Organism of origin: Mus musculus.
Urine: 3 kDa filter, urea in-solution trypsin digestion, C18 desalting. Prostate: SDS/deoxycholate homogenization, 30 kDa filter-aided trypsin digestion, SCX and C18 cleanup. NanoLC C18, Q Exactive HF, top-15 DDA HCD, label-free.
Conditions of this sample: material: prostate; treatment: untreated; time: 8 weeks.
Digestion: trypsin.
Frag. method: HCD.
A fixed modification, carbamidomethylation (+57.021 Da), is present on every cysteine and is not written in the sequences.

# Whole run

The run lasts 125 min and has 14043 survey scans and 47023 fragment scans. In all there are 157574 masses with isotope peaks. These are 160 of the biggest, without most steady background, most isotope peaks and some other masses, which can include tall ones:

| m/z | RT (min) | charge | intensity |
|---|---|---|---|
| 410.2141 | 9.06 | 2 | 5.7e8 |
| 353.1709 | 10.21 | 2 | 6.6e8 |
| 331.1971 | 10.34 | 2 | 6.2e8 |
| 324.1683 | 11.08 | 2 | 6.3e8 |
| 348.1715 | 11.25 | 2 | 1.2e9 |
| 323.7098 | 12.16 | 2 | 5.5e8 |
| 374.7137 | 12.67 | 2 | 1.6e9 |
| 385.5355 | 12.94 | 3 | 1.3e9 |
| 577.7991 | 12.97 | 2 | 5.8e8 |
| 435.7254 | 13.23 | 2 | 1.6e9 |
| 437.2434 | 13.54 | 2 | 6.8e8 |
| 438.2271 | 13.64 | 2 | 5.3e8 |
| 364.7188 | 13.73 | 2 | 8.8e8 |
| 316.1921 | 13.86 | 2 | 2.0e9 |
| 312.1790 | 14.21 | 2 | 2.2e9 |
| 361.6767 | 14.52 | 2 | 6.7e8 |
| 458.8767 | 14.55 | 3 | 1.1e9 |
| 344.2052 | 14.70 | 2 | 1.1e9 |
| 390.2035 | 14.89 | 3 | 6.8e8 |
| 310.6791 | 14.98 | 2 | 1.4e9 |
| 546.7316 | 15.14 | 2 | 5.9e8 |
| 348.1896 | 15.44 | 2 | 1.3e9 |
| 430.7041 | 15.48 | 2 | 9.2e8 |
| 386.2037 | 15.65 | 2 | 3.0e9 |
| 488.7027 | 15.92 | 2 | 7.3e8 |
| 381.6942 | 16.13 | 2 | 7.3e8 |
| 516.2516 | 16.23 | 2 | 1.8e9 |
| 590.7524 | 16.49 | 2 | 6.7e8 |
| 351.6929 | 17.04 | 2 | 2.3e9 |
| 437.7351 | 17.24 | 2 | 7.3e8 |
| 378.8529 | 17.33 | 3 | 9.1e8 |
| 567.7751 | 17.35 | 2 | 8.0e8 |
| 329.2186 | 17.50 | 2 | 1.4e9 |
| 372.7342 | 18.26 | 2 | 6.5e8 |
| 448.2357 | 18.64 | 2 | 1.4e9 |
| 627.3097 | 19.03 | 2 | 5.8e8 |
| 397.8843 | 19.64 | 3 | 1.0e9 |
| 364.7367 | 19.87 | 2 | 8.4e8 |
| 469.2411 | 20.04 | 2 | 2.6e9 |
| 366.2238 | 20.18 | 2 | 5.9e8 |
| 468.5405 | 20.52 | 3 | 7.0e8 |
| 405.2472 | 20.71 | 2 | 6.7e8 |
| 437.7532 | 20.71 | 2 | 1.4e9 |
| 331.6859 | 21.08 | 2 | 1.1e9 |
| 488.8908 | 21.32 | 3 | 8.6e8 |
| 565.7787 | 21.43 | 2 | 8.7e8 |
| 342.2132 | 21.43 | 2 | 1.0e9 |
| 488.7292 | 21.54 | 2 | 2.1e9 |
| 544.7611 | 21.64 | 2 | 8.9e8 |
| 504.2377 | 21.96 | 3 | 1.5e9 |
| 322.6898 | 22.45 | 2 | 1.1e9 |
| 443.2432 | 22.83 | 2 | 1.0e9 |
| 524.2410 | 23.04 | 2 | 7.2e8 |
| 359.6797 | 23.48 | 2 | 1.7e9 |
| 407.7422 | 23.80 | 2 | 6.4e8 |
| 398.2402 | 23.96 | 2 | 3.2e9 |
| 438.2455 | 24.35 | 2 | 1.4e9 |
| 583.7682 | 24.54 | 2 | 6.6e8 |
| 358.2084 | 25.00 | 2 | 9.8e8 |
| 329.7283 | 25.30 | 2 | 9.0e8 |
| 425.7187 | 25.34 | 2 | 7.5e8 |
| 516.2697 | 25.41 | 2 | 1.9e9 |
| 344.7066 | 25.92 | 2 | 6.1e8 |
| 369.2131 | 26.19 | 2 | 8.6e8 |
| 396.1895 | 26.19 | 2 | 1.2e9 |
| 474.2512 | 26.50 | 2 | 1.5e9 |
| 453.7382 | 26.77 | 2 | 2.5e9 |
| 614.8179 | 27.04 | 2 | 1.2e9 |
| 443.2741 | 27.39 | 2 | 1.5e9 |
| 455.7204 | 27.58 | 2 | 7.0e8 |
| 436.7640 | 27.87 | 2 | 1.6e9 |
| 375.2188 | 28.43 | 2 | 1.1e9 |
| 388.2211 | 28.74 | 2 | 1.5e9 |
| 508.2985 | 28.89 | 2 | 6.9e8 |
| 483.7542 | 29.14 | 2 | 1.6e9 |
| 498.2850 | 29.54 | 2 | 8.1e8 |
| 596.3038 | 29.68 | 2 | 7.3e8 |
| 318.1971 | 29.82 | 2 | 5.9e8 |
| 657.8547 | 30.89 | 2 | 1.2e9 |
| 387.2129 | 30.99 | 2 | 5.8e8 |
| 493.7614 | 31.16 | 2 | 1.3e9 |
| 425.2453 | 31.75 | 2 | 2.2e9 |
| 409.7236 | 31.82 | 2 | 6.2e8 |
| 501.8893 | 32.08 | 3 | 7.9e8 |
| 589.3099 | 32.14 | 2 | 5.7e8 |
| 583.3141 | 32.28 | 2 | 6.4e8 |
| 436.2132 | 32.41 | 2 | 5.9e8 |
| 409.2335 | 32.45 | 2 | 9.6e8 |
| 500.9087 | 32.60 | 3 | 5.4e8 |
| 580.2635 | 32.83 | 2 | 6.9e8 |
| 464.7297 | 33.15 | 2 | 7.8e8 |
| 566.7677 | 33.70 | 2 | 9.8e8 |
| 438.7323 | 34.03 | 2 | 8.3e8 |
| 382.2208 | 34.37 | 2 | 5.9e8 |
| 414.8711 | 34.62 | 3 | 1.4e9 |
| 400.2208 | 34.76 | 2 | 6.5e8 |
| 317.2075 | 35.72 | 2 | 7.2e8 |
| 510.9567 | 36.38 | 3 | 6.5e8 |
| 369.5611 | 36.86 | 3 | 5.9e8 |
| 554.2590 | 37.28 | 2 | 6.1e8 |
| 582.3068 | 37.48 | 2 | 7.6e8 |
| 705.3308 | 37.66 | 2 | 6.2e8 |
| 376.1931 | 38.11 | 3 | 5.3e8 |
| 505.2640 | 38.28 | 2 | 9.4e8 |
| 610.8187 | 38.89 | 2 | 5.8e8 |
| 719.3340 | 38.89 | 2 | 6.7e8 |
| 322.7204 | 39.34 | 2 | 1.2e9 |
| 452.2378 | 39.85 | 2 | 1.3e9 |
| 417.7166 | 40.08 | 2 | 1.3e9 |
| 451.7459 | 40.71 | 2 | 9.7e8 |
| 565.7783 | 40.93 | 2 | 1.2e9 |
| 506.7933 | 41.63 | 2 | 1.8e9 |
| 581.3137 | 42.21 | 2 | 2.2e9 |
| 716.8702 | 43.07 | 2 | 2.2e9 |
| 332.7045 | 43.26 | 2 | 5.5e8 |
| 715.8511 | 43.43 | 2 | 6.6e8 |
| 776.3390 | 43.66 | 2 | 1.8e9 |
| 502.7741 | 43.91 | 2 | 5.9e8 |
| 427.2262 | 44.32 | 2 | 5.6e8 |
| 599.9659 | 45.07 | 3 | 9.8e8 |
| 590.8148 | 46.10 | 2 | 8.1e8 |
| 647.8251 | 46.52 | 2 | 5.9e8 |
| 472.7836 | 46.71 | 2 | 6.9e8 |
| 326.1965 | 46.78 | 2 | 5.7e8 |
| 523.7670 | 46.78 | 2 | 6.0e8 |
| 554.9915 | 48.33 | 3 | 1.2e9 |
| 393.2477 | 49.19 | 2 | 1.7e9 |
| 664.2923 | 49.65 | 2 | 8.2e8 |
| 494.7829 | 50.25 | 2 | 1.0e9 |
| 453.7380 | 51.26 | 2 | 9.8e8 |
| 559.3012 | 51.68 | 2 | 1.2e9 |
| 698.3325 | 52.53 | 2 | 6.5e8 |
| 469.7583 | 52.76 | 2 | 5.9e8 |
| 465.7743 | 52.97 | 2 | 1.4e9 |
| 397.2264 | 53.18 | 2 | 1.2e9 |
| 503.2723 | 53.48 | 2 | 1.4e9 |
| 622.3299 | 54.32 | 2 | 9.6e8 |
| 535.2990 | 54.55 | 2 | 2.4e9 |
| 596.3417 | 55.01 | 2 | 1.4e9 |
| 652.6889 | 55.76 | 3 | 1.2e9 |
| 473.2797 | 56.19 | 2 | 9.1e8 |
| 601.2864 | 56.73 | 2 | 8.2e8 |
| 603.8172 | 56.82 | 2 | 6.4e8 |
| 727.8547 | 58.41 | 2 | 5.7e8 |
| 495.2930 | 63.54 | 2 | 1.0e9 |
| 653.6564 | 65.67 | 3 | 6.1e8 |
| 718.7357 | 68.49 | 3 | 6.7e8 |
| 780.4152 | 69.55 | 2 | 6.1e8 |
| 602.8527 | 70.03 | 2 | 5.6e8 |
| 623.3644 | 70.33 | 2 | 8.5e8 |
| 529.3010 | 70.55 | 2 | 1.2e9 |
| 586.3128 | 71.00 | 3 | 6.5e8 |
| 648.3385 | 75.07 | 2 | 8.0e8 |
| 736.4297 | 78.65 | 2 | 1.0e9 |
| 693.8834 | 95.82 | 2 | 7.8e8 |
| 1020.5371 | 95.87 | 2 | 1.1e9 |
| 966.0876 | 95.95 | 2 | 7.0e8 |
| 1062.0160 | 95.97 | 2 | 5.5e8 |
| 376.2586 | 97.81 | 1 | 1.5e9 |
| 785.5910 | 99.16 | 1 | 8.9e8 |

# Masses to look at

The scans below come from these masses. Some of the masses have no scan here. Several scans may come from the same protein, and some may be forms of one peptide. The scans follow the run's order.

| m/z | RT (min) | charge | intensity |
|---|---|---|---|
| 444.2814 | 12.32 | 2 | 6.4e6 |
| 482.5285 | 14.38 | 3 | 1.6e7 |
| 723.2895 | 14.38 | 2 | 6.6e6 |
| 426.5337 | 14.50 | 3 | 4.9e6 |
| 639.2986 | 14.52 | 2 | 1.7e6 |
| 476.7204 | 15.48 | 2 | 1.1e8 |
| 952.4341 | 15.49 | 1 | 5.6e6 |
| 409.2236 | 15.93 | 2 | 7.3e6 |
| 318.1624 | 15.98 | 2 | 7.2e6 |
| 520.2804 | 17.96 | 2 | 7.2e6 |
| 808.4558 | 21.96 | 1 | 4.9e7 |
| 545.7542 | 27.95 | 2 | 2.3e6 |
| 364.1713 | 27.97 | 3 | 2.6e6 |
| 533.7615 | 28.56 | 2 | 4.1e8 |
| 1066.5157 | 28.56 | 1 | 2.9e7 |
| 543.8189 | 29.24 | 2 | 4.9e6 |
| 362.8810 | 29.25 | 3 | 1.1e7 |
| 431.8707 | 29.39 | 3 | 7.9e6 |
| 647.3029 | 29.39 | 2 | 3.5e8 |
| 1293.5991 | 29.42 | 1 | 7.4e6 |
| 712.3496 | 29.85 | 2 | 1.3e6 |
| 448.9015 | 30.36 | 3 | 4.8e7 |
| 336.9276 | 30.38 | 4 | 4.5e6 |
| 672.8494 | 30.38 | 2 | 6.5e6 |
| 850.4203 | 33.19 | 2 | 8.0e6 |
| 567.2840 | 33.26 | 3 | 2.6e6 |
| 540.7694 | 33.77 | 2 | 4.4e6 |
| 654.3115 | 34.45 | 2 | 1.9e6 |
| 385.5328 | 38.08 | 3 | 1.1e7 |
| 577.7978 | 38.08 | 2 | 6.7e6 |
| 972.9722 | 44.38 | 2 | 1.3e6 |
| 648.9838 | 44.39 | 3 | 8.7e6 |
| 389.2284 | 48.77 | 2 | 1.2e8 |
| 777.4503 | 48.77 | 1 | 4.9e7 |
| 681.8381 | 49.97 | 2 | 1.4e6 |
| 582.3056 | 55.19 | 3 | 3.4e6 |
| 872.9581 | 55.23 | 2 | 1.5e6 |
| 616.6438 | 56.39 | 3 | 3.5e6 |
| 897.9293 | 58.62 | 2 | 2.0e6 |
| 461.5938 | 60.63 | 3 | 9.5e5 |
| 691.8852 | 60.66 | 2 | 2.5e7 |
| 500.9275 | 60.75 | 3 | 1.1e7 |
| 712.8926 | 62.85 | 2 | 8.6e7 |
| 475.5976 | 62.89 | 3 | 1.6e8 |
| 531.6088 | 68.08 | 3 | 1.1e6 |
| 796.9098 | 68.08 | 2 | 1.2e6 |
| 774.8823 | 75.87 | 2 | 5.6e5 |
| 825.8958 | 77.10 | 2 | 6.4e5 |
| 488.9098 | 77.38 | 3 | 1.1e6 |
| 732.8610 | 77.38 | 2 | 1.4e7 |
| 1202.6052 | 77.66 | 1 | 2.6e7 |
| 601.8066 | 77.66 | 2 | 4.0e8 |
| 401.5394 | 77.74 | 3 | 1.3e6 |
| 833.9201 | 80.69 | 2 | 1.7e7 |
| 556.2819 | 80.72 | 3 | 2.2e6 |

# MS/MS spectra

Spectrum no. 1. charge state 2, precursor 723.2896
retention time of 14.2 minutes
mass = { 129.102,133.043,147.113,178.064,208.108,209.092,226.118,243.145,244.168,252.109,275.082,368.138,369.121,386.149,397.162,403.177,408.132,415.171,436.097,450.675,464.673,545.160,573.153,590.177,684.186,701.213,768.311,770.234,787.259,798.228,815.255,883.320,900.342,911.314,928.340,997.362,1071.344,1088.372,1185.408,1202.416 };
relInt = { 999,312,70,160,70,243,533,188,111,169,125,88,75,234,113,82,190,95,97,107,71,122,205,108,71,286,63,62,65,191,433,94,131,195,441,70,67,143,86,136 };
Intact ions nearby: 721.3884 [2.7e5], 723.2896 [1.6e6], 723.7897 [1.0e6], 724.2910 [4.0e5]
Possible sequences:
1) CCDHQNLCNKP	99%
Identified fragments: 133.043 a1 | 243.145 internal-NK | 244.168 y2 | 275.082 internal-CN | 403.177 internal-CNK | 408.132 b6++ | 436.097 b3 | 464.673 b7++ | 545.160 a4 | 573.153 b4 | 684.186 b5-NH3 | 701.213 b5 | 787.259 a6 | 798.228 b6-NH3 | 815.255 b6 | 900.342 a7 | 911.314 b7-NH3 | 928.340 b7 | 1071.344 b8-NH3 | 1088.372 b8 | 1202.416 b9

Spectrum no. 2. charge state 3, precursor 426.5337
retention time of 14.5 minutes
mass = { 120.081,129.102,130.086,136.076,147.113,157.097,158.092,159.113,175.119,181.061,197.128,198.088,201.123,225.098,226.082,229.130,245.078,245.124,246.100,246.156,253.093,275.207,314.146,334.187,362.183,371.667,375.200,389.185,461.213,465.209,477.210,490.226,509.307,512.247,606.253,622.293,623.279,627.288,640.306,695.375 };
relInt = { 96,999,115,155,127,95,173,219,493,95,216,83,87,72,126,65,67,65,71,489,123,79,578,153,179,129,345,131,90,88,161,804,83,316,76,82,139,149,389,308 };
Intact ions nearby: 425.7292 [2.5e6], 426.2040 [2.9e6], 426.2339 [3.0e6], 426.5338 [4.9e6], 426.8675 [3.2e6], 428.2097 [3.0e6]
Possible sequences:
1) QDIGSHQSYSR	99%
Identified fragments: 136.076 immonium Y | 158.092 y1-NH3 | 175.119 y1 | 226.082 b2-H2O | 245.124 y2-NH3 | 389.185 y6++ | 461.213 y8++ | 512.247 y4 | 622.293 y5-H2O | 623.279 y5-NH3 | 640.306 y5

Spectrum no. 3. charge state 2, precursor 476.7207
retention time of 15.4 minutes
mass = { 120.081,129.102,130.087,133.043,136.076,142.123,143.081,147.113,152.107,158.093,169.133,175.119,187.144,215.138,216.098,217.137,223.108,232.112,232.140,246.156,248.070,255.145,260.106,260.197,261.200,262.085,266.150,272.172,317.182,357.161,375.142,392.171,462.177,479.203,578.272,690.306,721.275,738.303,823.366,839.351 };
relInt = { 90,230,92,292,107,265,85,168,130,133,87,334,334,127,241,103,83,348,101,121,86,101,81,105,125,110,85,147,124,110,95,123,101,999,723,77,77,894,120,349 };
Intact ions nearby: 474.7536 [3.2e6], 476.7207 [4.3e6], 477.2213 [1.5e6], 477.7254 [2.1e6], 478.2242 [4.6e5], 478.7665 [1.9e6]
Possible sequences:
1) LTCVSCGR	99%
Identified fragments: 133.043 immonium C(cam) | 158.093 y1-NH3 | 175.119 y1 | 187.144 a2 | 215.138 b2 | 232.112 internal-CV-CO | 232.140 y2 | 248.070 internal-SC | 260.106 internal-CV | 262.085 internal-TC | 357.161 b3-H2O | 375.142 y3-NH3 | 392.171 y3 | 462.177 y4-NH3 | 479.203 y4 | 578.272 y5 | 721.275 y6-NH3 | 738.303 y6 | 839.351 y7

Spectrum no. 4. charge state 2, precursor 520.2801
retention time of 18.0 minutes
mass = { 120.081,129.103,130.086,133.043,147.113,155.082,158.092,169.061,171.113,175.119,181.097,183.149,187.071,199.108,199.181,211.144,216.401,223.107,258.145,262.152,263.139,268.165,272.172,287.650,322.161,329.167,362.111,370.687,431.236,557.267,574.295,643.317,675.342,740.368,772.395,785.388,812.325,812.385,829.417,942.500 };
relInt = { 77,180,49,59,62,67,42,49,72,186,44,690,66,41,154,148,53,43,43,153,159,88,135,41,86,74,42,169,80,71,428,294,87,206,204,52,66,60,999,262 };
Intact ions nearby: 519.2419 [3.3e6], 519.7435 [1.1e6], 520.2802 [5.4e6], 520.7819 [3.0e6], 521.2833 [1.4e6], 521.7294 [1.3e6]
Possible sequences:
1) PLGPTPSQSR	99%
Identified fragments: 155.082 internal-GP | 158.092 y1-NH3 | 171.113 internal-LG | 175.119 y1 | 181.097 internal-PT-H2O | 183.149 a2 | 199.108 internal-PT | 211.144 b2 | 262.152 y2 | 268.165 b3 | 287.650 y5++ | 329.167 y6-H2O++ | 557.267 y5-NH3 | 574.295 y5 | 675.342 y6 | 772.395 y7 | 812.385 y8-NH3 | 829.417 y8 | 942.500 y9

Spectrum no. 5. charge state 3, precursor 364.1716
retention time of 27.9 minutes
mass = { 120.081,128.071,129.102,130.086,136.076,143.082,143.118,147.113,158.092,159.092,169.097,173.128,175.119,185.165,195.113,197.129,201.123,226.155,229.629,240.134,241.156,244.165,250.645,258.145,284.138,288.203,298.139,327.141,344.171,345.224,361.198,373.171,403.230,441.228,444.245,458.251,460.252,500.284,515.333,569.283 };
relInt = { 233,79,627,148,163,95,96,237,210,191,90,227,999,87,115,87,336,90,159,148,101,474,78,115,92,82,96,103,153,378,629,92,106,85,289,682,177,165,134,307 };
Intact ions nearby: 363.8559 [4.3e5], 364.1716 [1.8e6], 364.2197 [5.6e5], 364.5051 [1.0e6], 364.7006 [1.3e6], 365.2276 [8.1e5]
Possible sequences:
1) MKEDEPWR	85%
Identified fragments: 158.092 y1-NH3 | 159.092 immonium W | 175.119 y1 | 229.629 y3++ | 344.171 y2-NH3 | 361.198 y2 | 373.171 internal-KED | 441.228 y3-NH3 | 458.251 y3 | 569.283 y4-H2O

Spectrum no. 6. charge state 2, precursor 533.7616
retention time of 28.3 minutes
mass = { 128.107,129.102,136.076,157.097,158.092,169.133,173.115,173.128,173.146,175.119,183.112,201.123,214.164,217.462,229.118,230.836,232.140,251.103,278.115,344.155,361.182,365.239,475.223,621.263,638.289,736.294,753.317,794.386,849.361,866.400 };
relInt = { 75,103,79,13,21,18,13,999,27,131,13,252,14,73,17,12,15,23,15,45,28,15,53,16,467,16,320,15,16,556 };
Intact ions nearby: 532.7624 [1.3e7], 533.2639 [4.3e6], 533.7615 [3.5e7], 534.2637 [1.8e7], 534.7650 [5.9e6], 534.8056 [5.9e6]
Possible sequences:
1) TVIDYNGER	99%
Identified fragments: 136.076 immonium Y | 158.092 y1-NH3 | 173.128 a2 | 175.119 y1 | 183.112 b2-H2O | 201.123 b2 | 229.118 internal-ID | 278.115 internal-YN | 344.155 y3-NH3 | 361.182 y3 | 475.223 y4 | 621.263 y5-NH3 | 638.289 y5 | 736.294 y6-NH3 | 753.317 y6 | 866.400 y7

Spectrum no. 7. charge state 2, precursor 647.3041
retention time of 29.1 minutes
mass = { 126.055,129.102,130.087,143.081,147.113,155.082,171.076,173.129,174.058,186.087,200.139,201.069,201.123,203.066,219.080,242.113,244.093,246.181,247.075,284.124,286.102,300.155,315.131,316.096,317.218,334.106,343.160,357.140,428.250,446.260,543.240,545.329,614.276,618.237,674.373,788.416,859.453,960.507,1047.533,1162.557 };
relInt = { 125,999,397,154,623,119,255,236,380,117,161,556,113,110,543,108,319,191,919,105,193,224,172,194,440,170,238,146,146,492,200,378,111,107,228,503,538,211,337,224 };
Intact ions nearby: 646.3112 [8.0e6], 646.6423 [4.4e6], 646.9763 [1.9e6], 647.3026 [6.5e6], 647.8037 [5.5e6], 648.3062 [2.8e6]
Possible sequences:
1) MDSTANEVEAVK	99%
Identified fragments: 129.102 y1-H2O | 130.087 y1-NH3 | 147.113 y1 | 186.087 internal-AN | 203.066 internal-DS | 219.080 a2 | 244.093 internal-NE | 246.181 y2 | 247.075 b2 | 300.155 internal-VEA | 315.131 internal-ANE | 316.096 b3-H2O | 317.218 y3 | 334.106 b3 | 343.160 internal-NEV | 428.250 y4-H2O | 446.260 y4 | 545.329 y5 | 674.373 y6 | 788.416 y7 | 859.453 y8 | 960.507 y9 | 1047.533 y10 | 1162.557 y11

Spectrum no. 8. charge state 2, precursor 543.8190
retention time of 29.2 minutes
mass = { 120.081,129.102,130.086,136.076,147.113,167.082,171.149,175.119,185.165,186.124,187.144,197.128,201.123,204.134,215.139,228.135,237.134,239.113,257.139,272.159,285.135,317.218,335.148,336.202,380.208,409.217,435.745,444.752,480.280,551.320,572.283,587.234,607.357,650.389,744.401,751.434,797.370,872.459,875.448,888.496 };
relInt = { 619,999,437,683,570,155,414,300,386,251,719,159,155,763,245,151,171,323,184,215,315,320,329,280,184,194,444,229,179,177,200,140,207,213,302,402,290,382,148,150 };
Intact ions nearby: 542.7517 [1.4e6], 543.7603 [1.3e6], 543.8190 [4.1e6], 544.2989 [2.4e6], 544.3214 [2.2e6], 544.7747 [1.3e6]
Possible sequences:
1) VVHTVAYLGK	99%
Identified fragments: 129.102 y1-H2O | 130.086 y1-NH3 | 136.076 immonium Y | 147.113 y1 | 171.149 a2 | 186.124 y2-H2O | 201.123 internal-TV | 204.134 y2 | 237.134 internal-VH | 239.113 internal-HT | 272.159 internal-TVA | 317.218 y3 | 336.202 b3 | 409.217 internal-HTVA | 435.745 y8-H2O++ | 444.752 y8++ | 480.280 y4 | 551.320 y5 | 607.357 b6 | 650.389 y6 | 751.434 y7 | 888.496 y8

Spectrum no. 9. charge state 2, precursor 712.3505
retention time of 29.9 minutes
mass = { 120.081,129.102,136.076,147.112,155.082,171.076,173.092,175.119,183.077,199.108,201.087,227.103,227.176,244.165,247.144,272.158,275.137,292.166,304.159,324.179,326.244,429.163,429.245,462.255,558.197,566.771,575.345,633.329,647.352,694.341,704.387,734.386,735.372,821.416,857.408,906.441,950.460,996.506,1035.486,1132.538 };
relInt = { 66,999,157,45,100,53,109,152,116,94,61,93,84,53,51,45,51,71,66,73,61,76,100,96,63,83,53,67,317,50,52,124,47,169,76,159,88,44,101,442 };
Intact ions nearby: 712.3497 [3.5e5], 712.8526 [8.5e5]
Possible sequences:
1) YKPESDELTAE(me)K	90%
Identified fragments: 129.102 y1-H2O | 136.076 immonium Y | 147.112 y1 | 272.158 y2-H2O | 275.137 b2-NH3 | 292.166 b2 | 429.163 internal-PESD | 462.255 y4 | 566.771 y10++ | 575.345 y5 | 704.387 y6 | 906.441 y8 | 1035.486 y9 | 1132.538 y10

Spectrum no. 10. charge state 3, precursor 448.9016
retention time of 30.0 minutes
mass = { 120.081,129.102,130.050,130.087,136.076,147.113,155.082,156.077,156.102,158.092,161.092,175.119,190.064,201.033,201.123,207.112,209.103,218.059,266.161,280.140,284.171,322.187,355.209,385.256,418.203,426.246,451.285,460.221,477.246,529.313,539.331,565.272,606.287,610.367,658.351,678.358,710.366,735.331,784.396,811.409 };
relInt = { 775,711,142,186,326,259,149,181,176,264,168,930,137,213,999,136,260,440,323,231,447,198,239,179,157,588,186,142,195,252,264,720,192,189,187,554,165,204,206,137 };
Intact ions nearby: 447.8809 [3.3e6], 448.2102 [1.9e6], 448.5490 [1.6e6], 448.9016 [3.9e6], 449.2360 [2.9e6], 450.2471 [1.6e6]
Possible sequences:
1) KSNFEEALAAHK	99%
Identified fragments: 120.081 immonium F | 129.102 y1-H2O | 130.087 y1-NH3 | 147.113 y1 | 266.161 y2-H2O | 280.140 internal-AAH | 284.171 y2 | 355.209 y3 | 426.246 y4 | 477.246 b4 | 539.331 y5 | 606.287 b5 | 610.367 y6 | 735.331 b6

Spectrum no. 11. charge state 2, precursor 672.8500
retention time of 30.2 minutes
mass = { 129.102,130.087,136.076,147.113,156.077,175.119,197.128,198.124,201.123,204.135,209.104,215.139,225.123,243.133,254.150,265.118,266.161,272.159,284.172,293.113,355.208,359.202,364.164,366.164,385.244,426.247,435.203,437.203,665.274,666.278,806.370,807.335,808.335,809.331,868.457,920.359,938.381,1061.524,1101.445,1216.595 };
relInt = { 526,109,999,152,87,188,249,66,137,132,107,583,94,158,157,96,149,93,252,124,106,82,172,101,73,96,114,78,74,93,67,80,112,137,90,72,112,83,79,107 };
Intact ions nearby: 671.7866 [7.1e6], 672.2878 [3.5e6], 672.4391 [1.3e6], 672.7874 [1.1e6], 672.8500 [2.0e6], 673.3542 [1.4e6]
The same neutral mass as scan 10, in a different charge state and at about the same time. The peaks in common include scan 10's y1, y2, y3 and y4.
Possible sequences:
1) KSNFEEALAAHK	99%
Identified fragments: 129.102 y1-H2O | 130.087 y1-NH3 | 147.113 y1 | 198.124 b2-H2O | 266.161 y2-H2O | 284.172 y2 | 355.208 y3 | 426.247 y4 | 806.370 b7 | 868.457 y8 | 1061.524 b10 | 1216.595 y11

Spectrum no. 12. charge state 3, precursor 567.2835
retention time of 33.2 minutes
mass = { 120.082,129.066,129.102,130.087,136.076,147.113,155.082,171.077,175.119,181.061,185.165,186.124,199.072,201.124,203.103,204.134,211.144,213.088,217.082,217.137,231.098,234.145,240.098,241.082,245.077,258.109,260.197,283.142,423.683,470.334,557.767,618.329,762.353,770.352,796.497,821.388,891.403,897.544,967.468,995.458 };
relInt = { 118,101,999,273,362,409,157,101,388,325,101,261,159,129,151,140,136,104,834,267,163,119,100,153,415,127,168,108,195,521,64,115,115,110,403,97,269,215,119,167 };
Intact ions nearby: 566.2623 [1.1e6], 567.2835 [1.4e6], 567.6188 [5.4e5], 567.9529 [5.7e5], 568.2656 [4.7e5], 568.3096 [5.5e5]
Possible sequences:
1) DEEEDGKTPTQPLLK	90%
Identified fragments: 129.102 y1-H2O | 130.087 y1-NH3 | 147.113 y1 | 217.082 a2 | 245.077 b2 | 260.197 y2 | 470.334 y4 | 796.497 y7 | 897.544 y8

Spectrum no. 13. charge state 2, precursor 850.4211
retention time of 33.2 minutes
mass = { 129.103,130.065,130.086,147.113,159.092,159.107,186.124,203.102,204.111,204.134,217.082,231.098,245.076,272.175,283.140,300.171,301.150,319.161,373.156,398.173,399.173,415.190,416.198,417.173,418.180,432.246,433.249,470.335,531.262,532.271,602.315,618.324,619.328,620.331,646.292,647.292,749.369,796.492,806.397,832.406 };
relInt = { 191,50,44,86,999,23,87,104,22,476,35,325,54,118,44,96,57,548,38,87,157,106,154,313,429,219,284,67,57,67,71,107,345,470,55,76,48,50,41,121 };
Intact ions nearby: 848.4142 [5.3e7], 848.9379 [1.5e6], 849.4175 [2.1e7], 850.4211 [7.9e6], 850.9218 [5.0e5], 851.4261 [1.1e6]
The same neutral mass as scan 12, in a different charge state and at about the same time. The peaks in common include that scan's b2, y1, y4 and y7.
Possible sequences:
1) DEEEDGKTPTQPLLK	90%
Identified fragments: 129.103 y1-H2O | 130.086 y1-NH3 | 147.113 y1 | 217.082 a2 | 245.076 b2 | 470.335 y4 | 796.492 y7

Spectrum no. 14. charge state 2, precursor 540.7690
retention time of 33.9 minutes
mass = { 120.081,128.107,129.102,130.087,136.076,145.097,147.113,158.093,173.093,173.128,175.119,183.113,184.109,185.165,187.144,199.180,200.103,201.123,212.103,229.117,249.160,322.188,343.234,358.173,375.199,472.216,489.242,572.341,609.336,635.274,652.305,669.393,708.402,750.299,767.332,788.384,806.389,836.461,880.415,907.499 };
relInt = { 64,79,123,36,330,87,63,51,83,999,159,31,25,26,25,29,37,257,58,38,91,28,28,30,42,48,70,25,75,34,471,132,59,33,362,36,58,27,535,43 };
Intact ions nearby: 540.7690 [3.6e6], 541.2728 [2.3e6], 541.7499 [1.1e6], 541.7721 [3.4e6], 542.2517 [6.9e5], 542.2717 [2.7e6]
Compared with scan 6, this peptide measures about 14.01 Da heavier. The peaks in common include scan 6's b2 and y1. Moved by the same mass: that scan's y3 to 375.199, y4 to 489.242, y5 to 652.305, y6 to 767.332, y7 to 880.415.
Possible sequences:
1) TVIDYNGE(me)R	90%
Identified fragments: 136.076 immonium Y | 158.093 y1-NH3 | 173.128 a2 | 175.119 y1 | 183.113 b2-H2O | 201.123 b2 | 229.117 internal-ID | 358.173 y3-NH3 | 375.199 y3 | 472.216 y4-NH3 | 489.242 y4 | 635.274 y5-NH3 | 652.305 y5 | 750.299 y6-NH3 | 767.332 y6 | 880.415 y7

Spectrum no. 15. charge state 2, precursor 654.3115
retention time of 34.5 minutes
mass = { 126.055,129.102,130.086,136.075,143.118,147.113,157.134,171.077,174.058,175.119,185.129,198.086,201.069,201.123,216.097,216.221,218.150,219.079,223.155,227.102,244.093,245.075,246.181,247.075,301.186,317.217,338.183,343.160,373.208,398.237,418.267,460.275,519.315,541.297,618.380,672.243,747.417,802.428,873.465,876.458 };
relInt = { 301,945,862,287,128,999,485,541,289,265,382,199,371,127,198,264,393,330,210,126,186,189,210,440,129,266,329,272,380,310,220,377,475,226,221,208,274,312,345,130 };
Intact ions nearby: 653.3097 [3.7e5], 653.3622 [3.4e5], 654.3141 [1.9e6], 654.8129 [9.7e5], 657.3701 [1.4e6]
Compared with scan 7, the neutral mass is about 14.01 Da heavier. Shared peaks include that scan's b2, y1, y2 and y3. Shifted by that mass: that scan's y4 to 460.275, y7 to 802.428, y8 to 873.465.
Possible sequences:
1) MDSTANEVE(me)AVK	85%
Identified fragments: 129.102 y1-H2O | 130.086 y1-NH3 | 147.113 y1 | 219.079 a2 | 246.181 y2 | 247.075 b2 | 317.217 y3 | 343.160 internal-NEV | 460.275 y4 | 802.428 y7 | 873.465 y8

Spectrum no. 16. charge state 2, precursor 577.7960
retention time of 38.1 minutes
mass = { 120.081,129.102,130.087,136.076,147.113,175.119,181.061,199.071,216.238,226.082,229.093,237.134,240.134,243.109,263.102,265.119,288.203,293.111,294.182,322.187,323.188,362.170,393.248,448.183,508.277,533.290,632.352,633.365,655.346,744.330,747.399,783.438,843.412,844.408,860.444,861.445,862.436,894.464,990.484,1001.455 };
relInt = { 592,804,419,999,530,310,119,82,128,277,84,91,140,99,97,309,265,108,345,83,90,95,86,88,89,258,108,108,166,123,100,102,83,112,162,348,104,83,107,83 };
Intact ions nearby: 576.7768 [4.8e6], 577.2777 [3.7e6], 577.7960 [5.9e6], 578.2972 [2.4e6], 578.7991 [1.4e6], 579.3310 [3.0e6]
Possible sequences:
1) ENQKFDVFK	99%
Identified fragments: 120.081 immonium F | 129.102 y1-H2O | 130.087 y1-NH3 | 147.113 y1 | 226.082 b2-H2O | 294.182 y2 | 362.170 internal-FDV | 393.248 y3 | 508.277 y4 | 655.346 y5 | 744.330 b6-H2O | 783.438 y6 | 894.464 y7-NH3

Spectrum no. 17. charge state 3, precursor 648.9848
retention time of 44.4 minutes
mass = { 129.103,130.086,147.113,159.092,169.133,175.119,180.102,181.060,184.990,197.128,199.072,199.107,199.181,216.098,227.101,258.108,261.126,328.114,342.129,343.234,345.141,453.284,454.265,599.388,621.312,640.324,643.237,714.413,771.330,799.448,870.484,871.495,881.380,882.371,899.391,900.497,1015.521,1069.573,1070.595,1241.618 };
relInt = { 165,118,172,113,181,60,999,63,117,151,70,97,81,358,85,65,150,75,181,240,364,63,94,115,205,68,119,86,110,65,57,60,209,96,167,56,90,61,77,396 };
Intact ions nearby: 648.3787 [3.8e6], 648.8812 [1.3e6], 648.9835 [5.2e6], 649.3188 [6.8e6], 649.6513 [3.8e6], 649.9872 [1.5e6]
Possible sequences:
1) LM(ox)SQEVPEDWDKQPVK	99%
Identified fragments: 129.103 y1-H2O | 130.086 y1-NH3 | 147.113 y1 | 159.092 immonium W | 197.128 b2-CH4SO | 261.126 b2 | 342.129 internal-PED | 343.234 y3 | 345.141 internal-SQE | 453.284 y4-H2O | 454.265 y4-NH3 | 599.388 y5 | 621.312 y10++ | 643.237 internal-PEDWD | 714.413 y6 | 771.330 internal-PEDWDK | 900.497 y7 | 1015.521 y8 | 1241.618 y10

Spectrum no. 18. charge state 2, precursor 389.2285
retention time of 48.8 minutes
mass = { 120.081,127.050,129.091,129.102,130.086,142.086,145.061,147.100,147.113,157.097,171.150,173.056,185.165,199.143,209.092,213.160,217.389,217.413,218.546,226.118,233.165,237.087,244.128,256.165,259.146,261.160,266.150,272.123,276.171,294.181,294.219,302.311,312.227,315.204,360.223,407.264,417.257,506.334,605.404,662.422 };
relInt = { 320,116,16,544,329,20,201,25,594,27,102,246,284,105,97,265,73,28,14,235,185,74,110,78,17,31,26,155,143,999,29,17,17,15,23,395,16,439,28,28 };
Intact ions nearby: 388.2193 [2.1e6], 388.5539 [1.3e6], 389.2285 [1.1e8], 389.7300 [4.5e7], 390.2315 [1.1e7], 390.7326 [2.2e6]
Possible sequences:
1) DGVVLFK	99%
Identified fragments: 120.081 immonium F | 129.102 y1-H2O | 130.086 y1-NH3 | 145.061 a2 | 147.113 y1 | 157.097 internal-GV | 171.150 internal-VV-CO | 173.056 b2 | 185.165 internal-VL-CO | 199.143 internal-VV | 213.160 internal-VL | 233.165 internal-LF-CO | 244.128 a3 | 256.165 internal-GVV | 261.160 internal-LF | 272.123 b3 | 276.171 y2-H2O | 294.181 y2 | 312.227 internal-VVL | 407.264 y3 | 506.334 y4 | 605.404 y5 | 662.422 y6

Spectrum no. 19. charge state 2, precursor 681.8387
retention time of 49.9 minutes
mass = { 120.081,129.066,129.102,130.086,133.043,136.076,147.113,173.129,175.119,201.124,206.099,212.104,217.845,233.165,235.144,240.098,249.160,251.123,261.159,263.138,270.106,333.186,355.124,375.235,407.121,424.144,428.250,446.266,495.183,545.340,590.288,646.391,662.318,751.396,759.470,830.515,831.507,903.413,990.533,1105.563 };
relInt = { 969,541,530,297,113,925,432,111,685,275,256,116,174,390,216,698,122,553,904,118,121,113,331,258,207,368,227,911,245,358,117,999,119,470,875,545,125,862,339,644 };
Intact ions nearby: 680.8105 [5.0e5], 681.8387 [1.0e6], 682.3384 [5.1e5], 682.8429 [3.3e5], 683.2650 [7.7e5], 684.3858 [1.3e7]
Possible sequences:
1) EQDCALTVASLR	99%
Identified fragments: 133.043 immonium C(cam) | 175.119 y1 | 240.098 b2-H2O | 355.124 b3-H2O | 375.235 y3 | 446.266 y4 | 545.340 y5 | 646.391 y6 | 759.470 y7 | 830.515 y8 | 990.533 y9 | 1105.563 y10

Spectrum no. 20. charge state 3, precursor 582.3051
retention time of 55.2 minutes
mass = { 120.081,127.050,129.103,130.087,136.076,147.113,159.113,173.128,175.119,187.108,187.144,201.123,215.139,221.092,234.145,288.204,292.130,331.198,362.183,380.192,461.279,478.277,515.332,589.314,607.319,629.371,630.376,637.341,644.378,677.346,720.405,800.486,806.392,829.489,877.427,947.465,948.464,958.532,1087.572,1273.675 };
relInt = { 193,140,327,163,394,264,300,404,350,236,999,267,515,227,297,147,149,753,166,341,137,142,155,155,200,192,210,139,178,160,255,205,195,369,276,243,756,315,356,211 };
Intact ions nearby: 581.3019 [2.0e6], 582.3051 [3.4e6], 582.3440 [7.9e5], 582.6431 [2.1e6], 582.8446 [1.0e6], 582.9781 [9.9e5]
Possible sequences:
1) GDVSISVEEGKENLLR	99%
Identified fragments: 175.119 y1 | 288.204 y2 | 515.332 y4 | 637.341 y11++ | 644.378 y5 | 829.489 y7 | 958.532 y8 | 1087.572 y9 | 1273.675 y11
Further peaks fit a co-eluting peptide: ELHINLIPSK (2+, m/z 582.34): 147.113 y1 | 234.145 y2 | 331.198 y3 | 380.192 b3 | 607.319 b5 | 720.405 b6

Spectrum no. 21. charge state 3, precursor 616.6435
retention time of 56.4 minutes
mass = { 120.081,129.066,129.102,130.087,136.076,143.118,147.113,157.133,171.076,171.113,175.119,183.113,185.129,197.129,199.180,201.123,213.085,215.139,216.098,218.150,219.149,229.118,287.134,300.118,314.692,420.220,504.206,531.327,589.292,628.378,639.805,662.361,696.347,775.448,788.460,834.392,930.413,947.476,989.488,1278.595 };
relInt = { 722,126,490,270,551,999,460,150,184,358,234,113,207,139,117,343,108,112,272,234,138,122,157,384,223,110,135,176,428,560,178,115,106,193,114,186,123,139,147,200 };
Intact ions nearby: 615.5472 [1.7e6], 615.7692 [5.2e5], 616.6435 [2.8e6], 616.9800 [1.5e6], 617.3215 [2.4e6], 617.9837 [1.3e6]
Possible sequences:
1) GITNALSEEDREALMAK	90%
Identified fragments: 129.102 y1-H2O | 130.087 y1-NH3 | 143.118 a2 | 147.113 y1 | 171.113 b2 | 201.123 y2-NH3 | 218.150 y2 | 287.134 internal-TNA | 639.805 y11++ | 662.361 y6 | 696.347 y12++ | 1278.595 y11

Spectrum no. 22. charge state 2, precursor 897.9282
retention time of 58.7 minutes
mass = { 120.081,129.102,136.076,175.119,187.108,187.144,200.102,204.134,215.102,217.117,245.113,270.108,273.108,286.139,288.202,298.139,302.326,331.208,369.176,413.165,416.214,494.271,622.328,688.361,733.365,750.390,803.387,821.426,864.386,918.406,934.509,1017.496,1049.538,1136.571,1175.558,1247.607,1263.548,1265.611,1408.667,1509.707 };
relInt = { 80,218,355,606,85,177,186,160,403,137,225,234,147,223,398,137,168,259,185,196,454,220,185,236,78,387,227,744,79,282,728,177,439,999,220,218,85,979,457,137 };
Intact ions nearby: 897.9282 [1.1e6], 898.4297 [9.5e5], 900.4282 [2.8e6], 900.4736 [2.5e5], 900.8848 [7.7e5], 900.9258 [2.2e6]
Possible sequences:
1) VDATE(me)ESDLAQQYGVR	90%
Identified fragments: 136.076 immonium Y | 175.119 y1 | 187.108 a2 | 200.102 internal-AQ | 215.102 b2 | 217.117 internal-TE(me)-CO | 245.113 internal-TE(me) | 273.108 internal-E(me)E | 286.139 b3 | 331.208 y3 | 369.176 b4-H2O | 494.271 y4 | 622.328 y5 | 733.365 y6-NH3 | 750.390 y6 | 821.426 y7 | 934.509 y8 | 1049.538 y9 | 1136.571 y10 | 1247.607 y11-H2O | 1265.611 y11 | 1408.667 y12 | 1509.707 y13

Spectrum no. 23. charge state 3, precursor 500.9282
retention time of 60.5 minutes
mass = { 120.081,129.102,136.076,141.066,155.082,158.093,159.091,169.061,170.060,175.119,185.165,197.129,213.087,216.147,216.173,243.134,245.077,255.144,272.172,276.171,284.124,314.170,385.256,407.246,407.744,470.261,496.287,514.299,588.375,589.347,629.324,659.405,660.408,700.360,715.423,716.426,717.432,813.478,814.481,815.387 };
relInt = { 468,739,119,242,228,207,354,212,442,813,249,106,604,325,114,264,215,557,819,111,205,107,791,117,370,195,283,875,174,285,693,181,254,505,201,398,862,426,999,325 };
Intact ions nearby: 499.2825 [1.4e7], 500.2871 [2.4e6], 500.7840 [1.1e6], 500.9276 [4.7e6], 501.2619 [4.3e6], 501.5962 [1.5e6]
Possible sequences:
1) FKLEAPDADELPR	99%
Identified fragments: 120.081 immonium F | 158.093 y1-NH3 | 175.119 y1 | 213.087 internal-PD | 243.134 internal-LE | 245.077 internal-DE | 255.144 y2-NH3 | 272.172 y2 | 276.171 b2 | 284.124 internal-APD | 314.170 internal-LEA | 385.256 y3 | 496.287 y4-H2O | 514.299 y4 | 629.324 y5 | 700.360 y6 | 815.387 y7

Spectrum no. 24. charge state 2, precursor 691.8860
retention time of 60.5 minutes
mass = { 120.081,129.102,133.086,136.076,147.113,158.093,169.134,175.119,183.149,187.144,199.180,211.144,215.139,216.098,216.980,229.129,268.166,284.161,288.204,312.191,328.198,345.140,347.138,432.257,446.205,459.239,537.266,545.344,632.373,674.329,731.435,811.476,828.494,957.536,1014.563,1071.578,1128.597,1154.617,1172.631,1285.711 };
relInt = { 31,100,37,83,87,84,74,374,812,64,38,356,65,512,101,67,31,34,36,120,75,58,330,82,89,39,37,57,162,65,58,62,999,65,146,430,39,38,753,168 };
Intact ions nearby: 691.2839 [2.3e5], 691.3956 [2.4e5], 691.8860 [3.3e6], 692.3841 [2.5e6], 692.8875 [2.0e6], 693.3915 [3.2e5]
Possible sequences:
1) PLTGGEPVSLGSLR	99%
Identified fragments: 158.093 y1-NH3 | 175.119 y1 | 183.149 a2 | 187.144 internal-LT-CO | 211.144 b2 | 215.139 internal-LT | 216.098 internal-TGG | 284.161 internal-PVS | 288.204 y2 | 312.191 b3 | 345.140 internal-TGGE | 432.257 y4 | 537.266 b6-H2O | 545.344 y5 | 632.373 y6 | 731.435 y7 | 828.494 y8 | 957.536 y9 | 1014.563 y10 | 1071.578 y11 | 1154.617 y12-H2O | 1172.631 y12 | 1285.711 y13

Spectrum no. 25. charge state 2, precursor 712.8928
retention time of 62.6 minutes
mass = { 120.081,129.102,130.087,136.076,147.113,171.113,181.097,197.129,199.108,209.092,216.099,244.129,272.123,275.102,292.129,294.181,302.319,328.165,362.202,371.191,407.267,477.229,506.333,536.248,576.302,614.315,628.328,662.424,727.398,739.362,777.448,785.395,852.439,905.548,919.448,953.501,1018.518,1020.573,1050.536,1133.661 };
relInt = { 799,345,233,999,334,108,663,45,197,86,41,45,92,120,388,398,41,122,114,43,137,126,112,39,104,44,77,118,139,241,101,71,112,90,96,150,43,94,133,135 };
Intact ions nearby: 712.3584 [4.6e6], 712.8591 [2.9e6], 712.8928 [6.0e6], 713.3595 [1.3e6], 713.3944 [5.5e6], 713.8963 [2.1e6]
Compared with scan 18, this peptide measures about 647.33 Da heavier. The peaks in common include scan 18's y1, y2, y3, y4 and y6. Shifted by that mass: scan 18's b3 to 919.448 (b8 here).
Possible sequences:
1) YQLDKDGVVLFK	99%
Identified fragments: 120.081 immonium F | 129.102 y1-H2O | 130.087 y1-NH3 | 136.076 immonium Y | 147.113 y1 | 244.129 internal-DK | 272.123 internal-DGV | 275.102 b2-NH3 | 292.129 b2 | 294.181 y2 | 371.191 internal-DGVV | 407.267 y3 | 506.333 y4 | 662.424 y6 | 777.448 y7 | 905.548 y8 | 919.448 b8 | 1018.518 b9 | 1020.573 y9 | 1133.661 y10
Further peaks fit a co-eluting peptide: EPFPTIYVDSQK (2+, m/z 712.36): 362.202 y3 | 477.229 y4 | 576.302 y5 | 739.362 y6

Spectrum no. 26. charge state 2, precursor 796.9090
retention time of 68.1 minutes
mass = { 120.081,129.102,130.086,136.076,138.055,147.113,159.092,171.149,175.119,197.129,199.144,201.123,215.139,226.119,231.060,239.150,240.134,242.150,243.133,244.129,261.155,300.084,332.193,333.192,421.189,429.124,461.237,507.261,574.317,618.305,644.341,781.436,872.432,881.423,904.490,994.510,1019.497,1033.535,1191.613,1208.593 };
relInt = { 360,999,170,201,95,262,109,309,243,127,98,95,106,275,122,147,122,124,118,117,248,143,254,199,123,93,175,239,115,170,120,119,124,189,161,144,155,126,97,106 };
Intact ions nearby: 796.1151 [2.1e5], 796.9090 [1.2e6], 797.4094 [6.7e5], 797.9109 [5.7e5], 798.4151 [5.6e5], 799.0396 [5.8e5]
Possible sequences:
1) KQQDVLCFLEANK	99%
Identified fragments: 120.081 immonium F | 129.102 y1-H2O | 130.086 y1-NH3 | 147.113 y1 | 239.150 b2-H2O | 240.134 b2-NH3 | 244.129 y2-NH3 | 261.155 y2 | 332.193 y3 | 421.189 internal-LCF | 461.237 y4 | 574.317 y5 | 872.432 b7 | 881.423 y7 | 994.510 y8 | 1019.497 b8 | 1208.593 y10

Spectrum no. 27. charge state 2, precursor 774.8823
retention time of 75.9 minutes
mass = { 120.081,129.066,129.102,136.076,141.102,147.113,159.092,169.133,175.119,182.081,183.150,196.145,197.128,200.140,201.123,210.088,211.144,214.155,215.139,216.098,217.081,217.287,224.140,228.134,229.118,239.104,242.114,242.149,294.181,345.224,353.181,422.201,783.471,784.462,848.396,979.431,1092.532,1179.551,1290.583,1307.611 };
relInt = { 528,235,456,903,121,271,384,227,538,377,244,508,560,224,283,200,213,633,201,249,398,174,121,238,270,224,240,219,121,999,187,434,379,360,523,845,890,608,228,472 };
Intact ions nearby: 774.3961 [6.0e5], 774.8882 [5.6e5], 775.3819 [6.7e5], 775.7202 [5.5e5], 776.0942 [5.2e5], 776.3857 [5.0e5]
Possible sequences:
1) QIQSLMCEVDGLR	99%
Identified fragments: 175.119 y1 | 201.123 internal-SL | 214.155 a2 | 216.098 internal-QS | 224.140 b2-H2O | 229.118 internal-EV | 242.149 b2 | 345.224 y3 | 353.181 b3-NH3 | 848.396 y7 | 979.431 y8 | 1092.532 y9 | 1179.551 y10 | 1290.583 y11-NH3 | 1307.611 y11

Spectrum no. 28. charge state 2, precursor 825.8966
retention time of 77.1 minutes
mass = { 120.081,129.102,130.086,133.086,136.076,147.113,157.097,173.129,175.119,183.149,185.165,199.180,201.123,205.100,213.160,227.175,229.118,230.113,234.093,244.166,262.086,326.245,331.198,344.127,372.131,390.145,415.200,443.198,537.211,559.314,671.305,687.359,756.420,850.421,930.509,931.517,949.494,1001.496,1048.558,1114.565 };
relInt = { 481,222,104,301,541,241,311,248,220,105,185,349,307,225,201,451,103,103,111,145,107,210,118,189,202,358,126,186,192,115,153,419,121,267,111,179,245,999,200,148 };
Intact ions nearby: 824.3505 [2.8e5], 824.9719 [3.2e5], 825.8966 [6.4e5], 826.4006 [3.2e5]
Possible sequences:
1) CTQFIPMDVIDSPK	99%
Identified fragments: 120.081 immonium F | 129.102 y1-H2O | 130.086 y1-NH3 | 147.113 y1 | 234.093 a2 | 244.166 y2 | 262.086 b2 | 331.198 y3 | 344.127 internal-PMD | 372.131 b3-H2O | 390.145 b3 | 443.198 internal-PMDV | 537.211 b4 | 559.314 y5 | 671.305 internal-PMDVID | 1001.496 y9

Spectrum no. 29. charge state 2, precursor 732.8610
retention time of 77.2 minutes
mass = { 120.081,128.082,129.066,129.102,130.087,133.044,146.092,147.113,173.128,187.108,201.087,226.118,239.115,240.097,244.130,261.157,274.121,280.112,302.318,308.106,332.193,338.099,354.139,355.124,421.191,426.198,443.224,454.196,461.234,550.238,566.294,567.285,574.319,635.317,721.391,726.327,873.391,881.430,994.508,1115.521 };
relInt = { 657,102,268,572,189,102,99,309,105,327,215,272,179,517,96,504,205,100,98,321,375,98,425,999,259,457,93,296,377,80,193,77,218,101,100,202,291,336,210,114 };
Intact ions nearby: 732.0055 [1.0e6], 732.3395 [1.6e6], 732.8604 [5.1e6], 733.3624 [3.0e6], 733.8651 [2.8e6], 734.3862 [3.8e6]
Relative to scan 26, this peptide measures about 128.10 Da lighter. Shared peaks include scan 26's y1, y2, y3, y4, y5, y7 and y8.
Possible sequences:
1) QQDVLCFLEANK	99%
Identified fragments: 120.081 immonium F | 129.102 y1-H2O | 130.087 y1-NH3 | 133.044 immonium C(cam) | 147.113 y1 | 201.087 internal-EA | 239.115 b2-H2O | 240.097 b2-NH3 | 244.130 y2-NH3 | 261.157 y2 | 274.121 internal-LC | 280.112 internal-CF-CO | 308.106 internal-CF | 332.193 y3 | 354.139 b3-H2O | 355.124 b3-NH3 | 421.191 internal-LCF | 443.224 y4-H2O | 454.196 b4-NH3 | 461.234 y4 | 550.238 internal-CFLE | 566.294 b5-H2O | 567.285 b5-NH3 | 574.319 y5 | 721.391 y6 | 726.327 b6-H2O | 873.391 b7-H2O | 881.430 y7 | 994.508 y8 | 1115.521 b9-H2O

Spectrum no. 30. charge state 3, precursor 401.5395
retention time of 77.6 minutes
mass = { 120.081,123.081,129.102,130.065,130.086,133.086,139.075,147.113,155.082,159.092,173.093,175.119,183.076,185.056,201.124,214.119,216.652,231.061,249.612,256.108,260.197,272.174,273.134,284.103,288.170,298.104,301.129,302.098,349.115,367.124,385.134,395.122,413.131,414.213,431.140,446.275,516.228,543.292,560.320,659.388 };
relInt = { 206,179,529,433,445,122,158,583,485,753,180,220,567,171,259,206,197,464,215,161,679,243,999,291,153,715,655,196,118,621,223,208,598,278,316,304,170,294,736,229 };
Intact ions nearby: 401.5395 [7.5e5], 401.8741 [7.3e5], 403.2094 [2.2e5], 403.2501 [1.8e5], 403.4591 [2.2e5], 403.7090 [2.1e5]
Possible sequences:
1) EADDIVNWLK	99%
Identified fragments: 129.102 y1-H2O | 130.086 y1-NH3 | 147.113 y1 | 159.092 immonium W | 173.093 a2 | 183.076 b2-H2O | 214.119 internal-VN | 231.061 internal-DD | 260.197 y2 | 273.134 internal-NW-CO | 298.104 b3-H2O | 301.129 internal-NW | 302.098 internal-ADD | 413.131 b4-H2O | 414.213 internal-NWL | 431.140 b4 | 446.275 y3 | 543.292 y4-NH3 | 560.320 y4 | 659.388 y5

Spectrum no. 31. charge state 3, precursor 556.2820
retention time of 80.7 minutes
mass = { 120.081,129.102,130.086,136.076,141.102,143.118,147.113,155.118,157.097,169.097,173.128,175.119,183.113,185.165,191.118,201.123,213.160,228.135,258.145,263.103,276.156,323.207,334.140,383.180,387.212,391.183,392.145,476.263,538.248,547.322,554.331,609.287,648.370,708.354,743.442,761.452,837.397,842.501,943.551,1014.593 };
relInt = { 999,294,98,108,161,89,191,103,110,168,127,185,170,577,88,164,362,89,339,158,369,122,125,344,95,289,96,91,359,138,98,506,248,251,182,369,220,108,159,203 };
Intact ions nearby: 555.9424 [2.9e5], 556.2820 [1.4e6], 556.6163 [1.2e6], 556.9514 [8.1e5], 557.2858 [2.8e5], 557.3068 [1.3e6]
Possible sequences:
1) VLVGANFEEVAFDEK	99%
Identified fragments: 120.081 immonium F | 129.102 y1-H2O | 130.086 y1-NH3 | 147.113 y1 | 157.097 internal-VG | 185.165 a2 | 213.160 b2 | 228.135 internal-VGA | 258.145 y2-H2O | 263.103 internal-FD | 276.156 y2 | 334.140 internal-AFD | 391.183 y3 | 392.145 internal-FDE | 538.248 y4 | 554.331 b6 | 609.287 y5 | 708.354 y6 | 837.397 y7

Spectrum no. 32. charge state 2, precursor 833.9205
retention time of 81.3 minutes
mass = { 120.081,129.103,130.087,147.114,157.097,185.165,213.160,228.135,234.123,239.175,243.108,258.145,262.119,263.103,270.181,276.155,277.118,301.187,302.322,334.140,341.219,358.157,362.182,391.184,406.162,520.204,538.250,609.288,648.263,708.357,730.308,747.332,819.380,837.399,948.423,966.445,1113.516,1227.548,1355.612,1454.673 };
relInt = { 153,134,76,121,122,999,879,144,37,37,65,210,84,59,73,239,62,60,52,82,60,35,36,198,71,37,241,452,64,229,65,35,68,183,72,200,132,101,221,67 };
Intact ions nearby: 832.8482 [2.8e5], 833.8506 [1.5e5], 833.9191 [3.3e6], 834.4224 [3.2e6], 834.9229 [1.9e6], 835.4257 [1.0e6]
The same neutral mass as scan 31, in a different charge state. Shared peaks include scan 31's b2, y1, y2, y3, y4, y5, y6 and y7.
Possible sequences:
1) VLVGANFEEVAFDEK	99%
Identified fragments: 120.081 immonium F | 129.103 y1-H2O | 130.087 y1-NH3 | 147.114 y1 | 157.097 internal-VG | 185.165 a2 | 213.160 b2 | 228.135 internal-VGA | 234.123 internal-NF-CO | 243.108 internal-GAN | 258.145 y2-H2O | 262.119 internal-NF | 263.103 internal-FD | 270.181 internal-LVG | 276.155 y2 | 277.118 internal-FE | 334.140 internal-AFD | 341.219 internal-LVGA | 391.184 y3 | 406.162 internal-FEE | 520.204 internal-NFEE | 538.250 y4 | 609.288 y5 | 708.357 y6 | 837.399 y7 | 948.423 y8-H2O | 966.445 y8 | 1113.516 y9 | 1227.548 y10 | 1355.612 y12 | 1454.673 y13

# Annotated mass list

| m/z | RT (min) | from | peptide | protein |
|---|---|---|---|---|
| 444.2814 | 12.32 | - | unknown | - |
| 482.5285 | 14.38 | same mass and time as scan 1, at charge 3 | CCDHQNLCNKP | Pate14 |
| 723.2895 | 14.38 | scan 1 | CCDHQNLCNKP | Pate14 |
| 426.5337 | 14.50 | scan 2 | QDIGSHQSYSR | Cd34 |
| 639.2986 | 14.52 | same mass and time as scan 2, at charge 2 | QDIGSHQSYSR | Cd34 |
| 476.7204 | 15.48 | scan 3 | LTCVSCGR | Pate14 |
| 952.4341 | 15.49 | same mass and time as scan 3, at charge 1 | LTCVSCGR | Pate14 |
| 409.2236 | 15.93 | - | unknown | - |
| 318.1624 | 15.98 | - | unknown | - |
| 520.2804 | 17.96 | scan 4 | PLGPTPSQSR | Slc12a2 |
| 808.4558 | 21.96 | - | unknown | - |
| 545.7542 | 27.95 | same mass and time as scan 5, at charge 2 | MKEDEPWR | Slc12a2 |
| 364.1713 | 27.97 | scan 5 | MKEDEPWR | Slc12a2 |
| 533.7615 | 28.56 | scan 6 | TVIDYNGER | P4hb |
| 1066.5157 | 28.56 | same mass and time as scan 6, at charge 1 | TVIDYNGER | P4hb |
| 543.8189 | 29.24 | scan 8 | VVHTVAYLGK | Ptges |
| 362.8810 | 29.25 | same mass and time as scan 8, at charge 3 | VVHTVAYLGK | Ptges |
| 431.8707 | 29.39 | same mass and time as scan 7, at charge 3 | MDSTANEVEAVK | P4hb |
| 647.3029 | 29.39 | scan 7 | MDSTANEVEAVK | P4hb |
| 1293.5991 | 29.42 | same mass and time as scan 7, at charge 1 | MDSTANEVEAVK | P4hb |
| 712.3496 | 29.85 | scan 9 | YKPESDELTAE(me)K | P4hb |
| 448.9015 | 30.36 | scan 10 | KSNFEEALAAHK | P4hb |
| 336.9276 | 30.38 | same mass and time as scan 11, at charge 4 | KSNFEEALAAHK | P4hb |
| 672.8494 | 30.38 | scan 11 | KSNFEEALAAHK | P4hb |
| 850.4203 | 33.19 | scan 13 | DEEEDGKTPTQPLLK | Slc12a2 |
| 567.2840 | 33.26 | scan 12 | DEEEDGKTPTQPLLK | Slc12a2 |
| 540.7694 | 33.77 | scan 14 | TVIDYNGE(me)R | P4hb |
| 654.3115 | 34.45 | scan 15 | MDSTANEVE(me)AVK | P4hb |
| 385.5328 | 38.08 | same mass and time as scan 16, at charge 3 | ENQKFDVFK | Cstb |
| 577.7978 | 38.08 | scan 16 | ENQKFDVFK | Cstb |
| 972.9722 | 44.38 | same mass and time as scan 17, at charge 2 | LM(ox)SQEVPEDWDKQPVK | P4hb |
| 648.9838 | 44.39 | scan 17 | LM(ox)SQEVPEDWDKQPVK | P4hb |
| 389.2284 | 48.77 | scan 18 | DGVVLFK | P4hb |
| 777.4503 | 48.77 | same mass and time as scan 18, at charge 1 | DGVVLFK | P4hb |
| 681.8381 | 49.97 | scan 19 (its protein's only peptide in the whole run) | EQDCALTVASLR | Otud6b (rests on one peptide) |
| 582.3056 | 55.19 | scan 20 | GDVSISVEEGKENLLR | Eprs1 |
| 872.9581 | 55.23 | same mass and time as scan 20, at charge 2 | GDVSISVEEGKENLLR | Eprs1 |
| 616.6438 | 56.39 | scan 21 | GITNALSEEDREALMAK | Eprs1 |
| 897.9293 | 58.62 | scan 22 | VDATE(me)ESDLAQQYGVR | P4hb |
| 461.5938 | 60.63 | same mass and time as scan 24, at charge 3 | PLTGGEPVSLGSLR | Gpx1 |
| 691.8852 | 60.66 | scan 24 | PLTGGEPVSLGSLR | Gpx1 |
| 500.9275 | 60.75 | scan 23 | FKLEAPDADELPR | Aco2 |
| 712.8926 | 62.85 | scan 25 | YQLDKDGVVLFK | P4hb |
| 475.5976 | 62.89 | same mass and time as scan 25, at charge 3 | YQLDKDGVVLFK | P4hb |
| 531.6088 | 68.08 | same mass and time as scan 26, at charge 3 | KQQDVLCFLEANK | Sh3bgrl |
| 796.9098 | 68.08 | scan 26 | KQQDVLCFLEANK | Sh3bgrl |
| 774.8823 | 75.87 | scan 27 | QIQSLMCEVDGLR | a variant or close relative of Prph |
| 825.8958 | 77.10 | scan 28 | CTQFIPMDVIDSPK | Aldh1l2 |
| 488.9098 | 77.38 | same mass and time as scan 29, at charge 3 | QQDVLCFLEANK | Sh3bgrl |
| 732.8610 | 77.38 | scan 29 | QQDVLCFLEANK | Sh3bgrl |
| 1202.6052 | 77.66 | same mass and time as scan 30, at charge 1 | EADDIVNWLK | P4hb |
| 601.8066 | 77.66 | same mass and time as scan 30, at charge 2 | EADDIVNWLK | P4hb |
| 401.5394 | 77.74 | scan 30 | EADDIVNWLK | P4hb |
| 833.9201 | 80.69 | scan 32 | VLVGANFEEVAFDEK | P4hb |
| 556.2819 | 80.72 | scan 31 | VLVGANFEEVAFDEK | P4hb |

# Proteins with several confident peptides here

- Scans 1 and 3: 2 peptides of Prostate and testis expressed protein 14 (Pate14, Q3UN54). These scans cover residues 22-29 and 89-99 of its 99 residues.
- Scans 4, 5, 12 and 13: 3 peptides of Solute carrier family 12 member 2 (Slc12a2, P55012). These scans cover residues 68-77, 970-984 and 1119-1126 of its 1205 residues.
- Scans 6, 7, 9, 10, 11, 14, 15, 17, 18, 22, 25, 30, 31 and 32: 10 peptides of Protein disulfide-isomerase (P4hb, P09103). These scans cover residues 33-44, 84-99, 123-132, 198-209, 329-340, 357-387, 427-438 and 455-463 of its 509 residues.
- Scans 20 and 21: 2 peptides of Bifunctional glutamate/proline--tRNA ligase (Eprs1, Q8CGC7). These scans cover residues 26-41 and 1310-1326 of its 1512 residues.
- Scans 26 and 29: 2 peptides of Adapter Sh3bgrl (Sh3bgrl, Q9JJU8). These scans cover residues 19-31 of its 114 residues.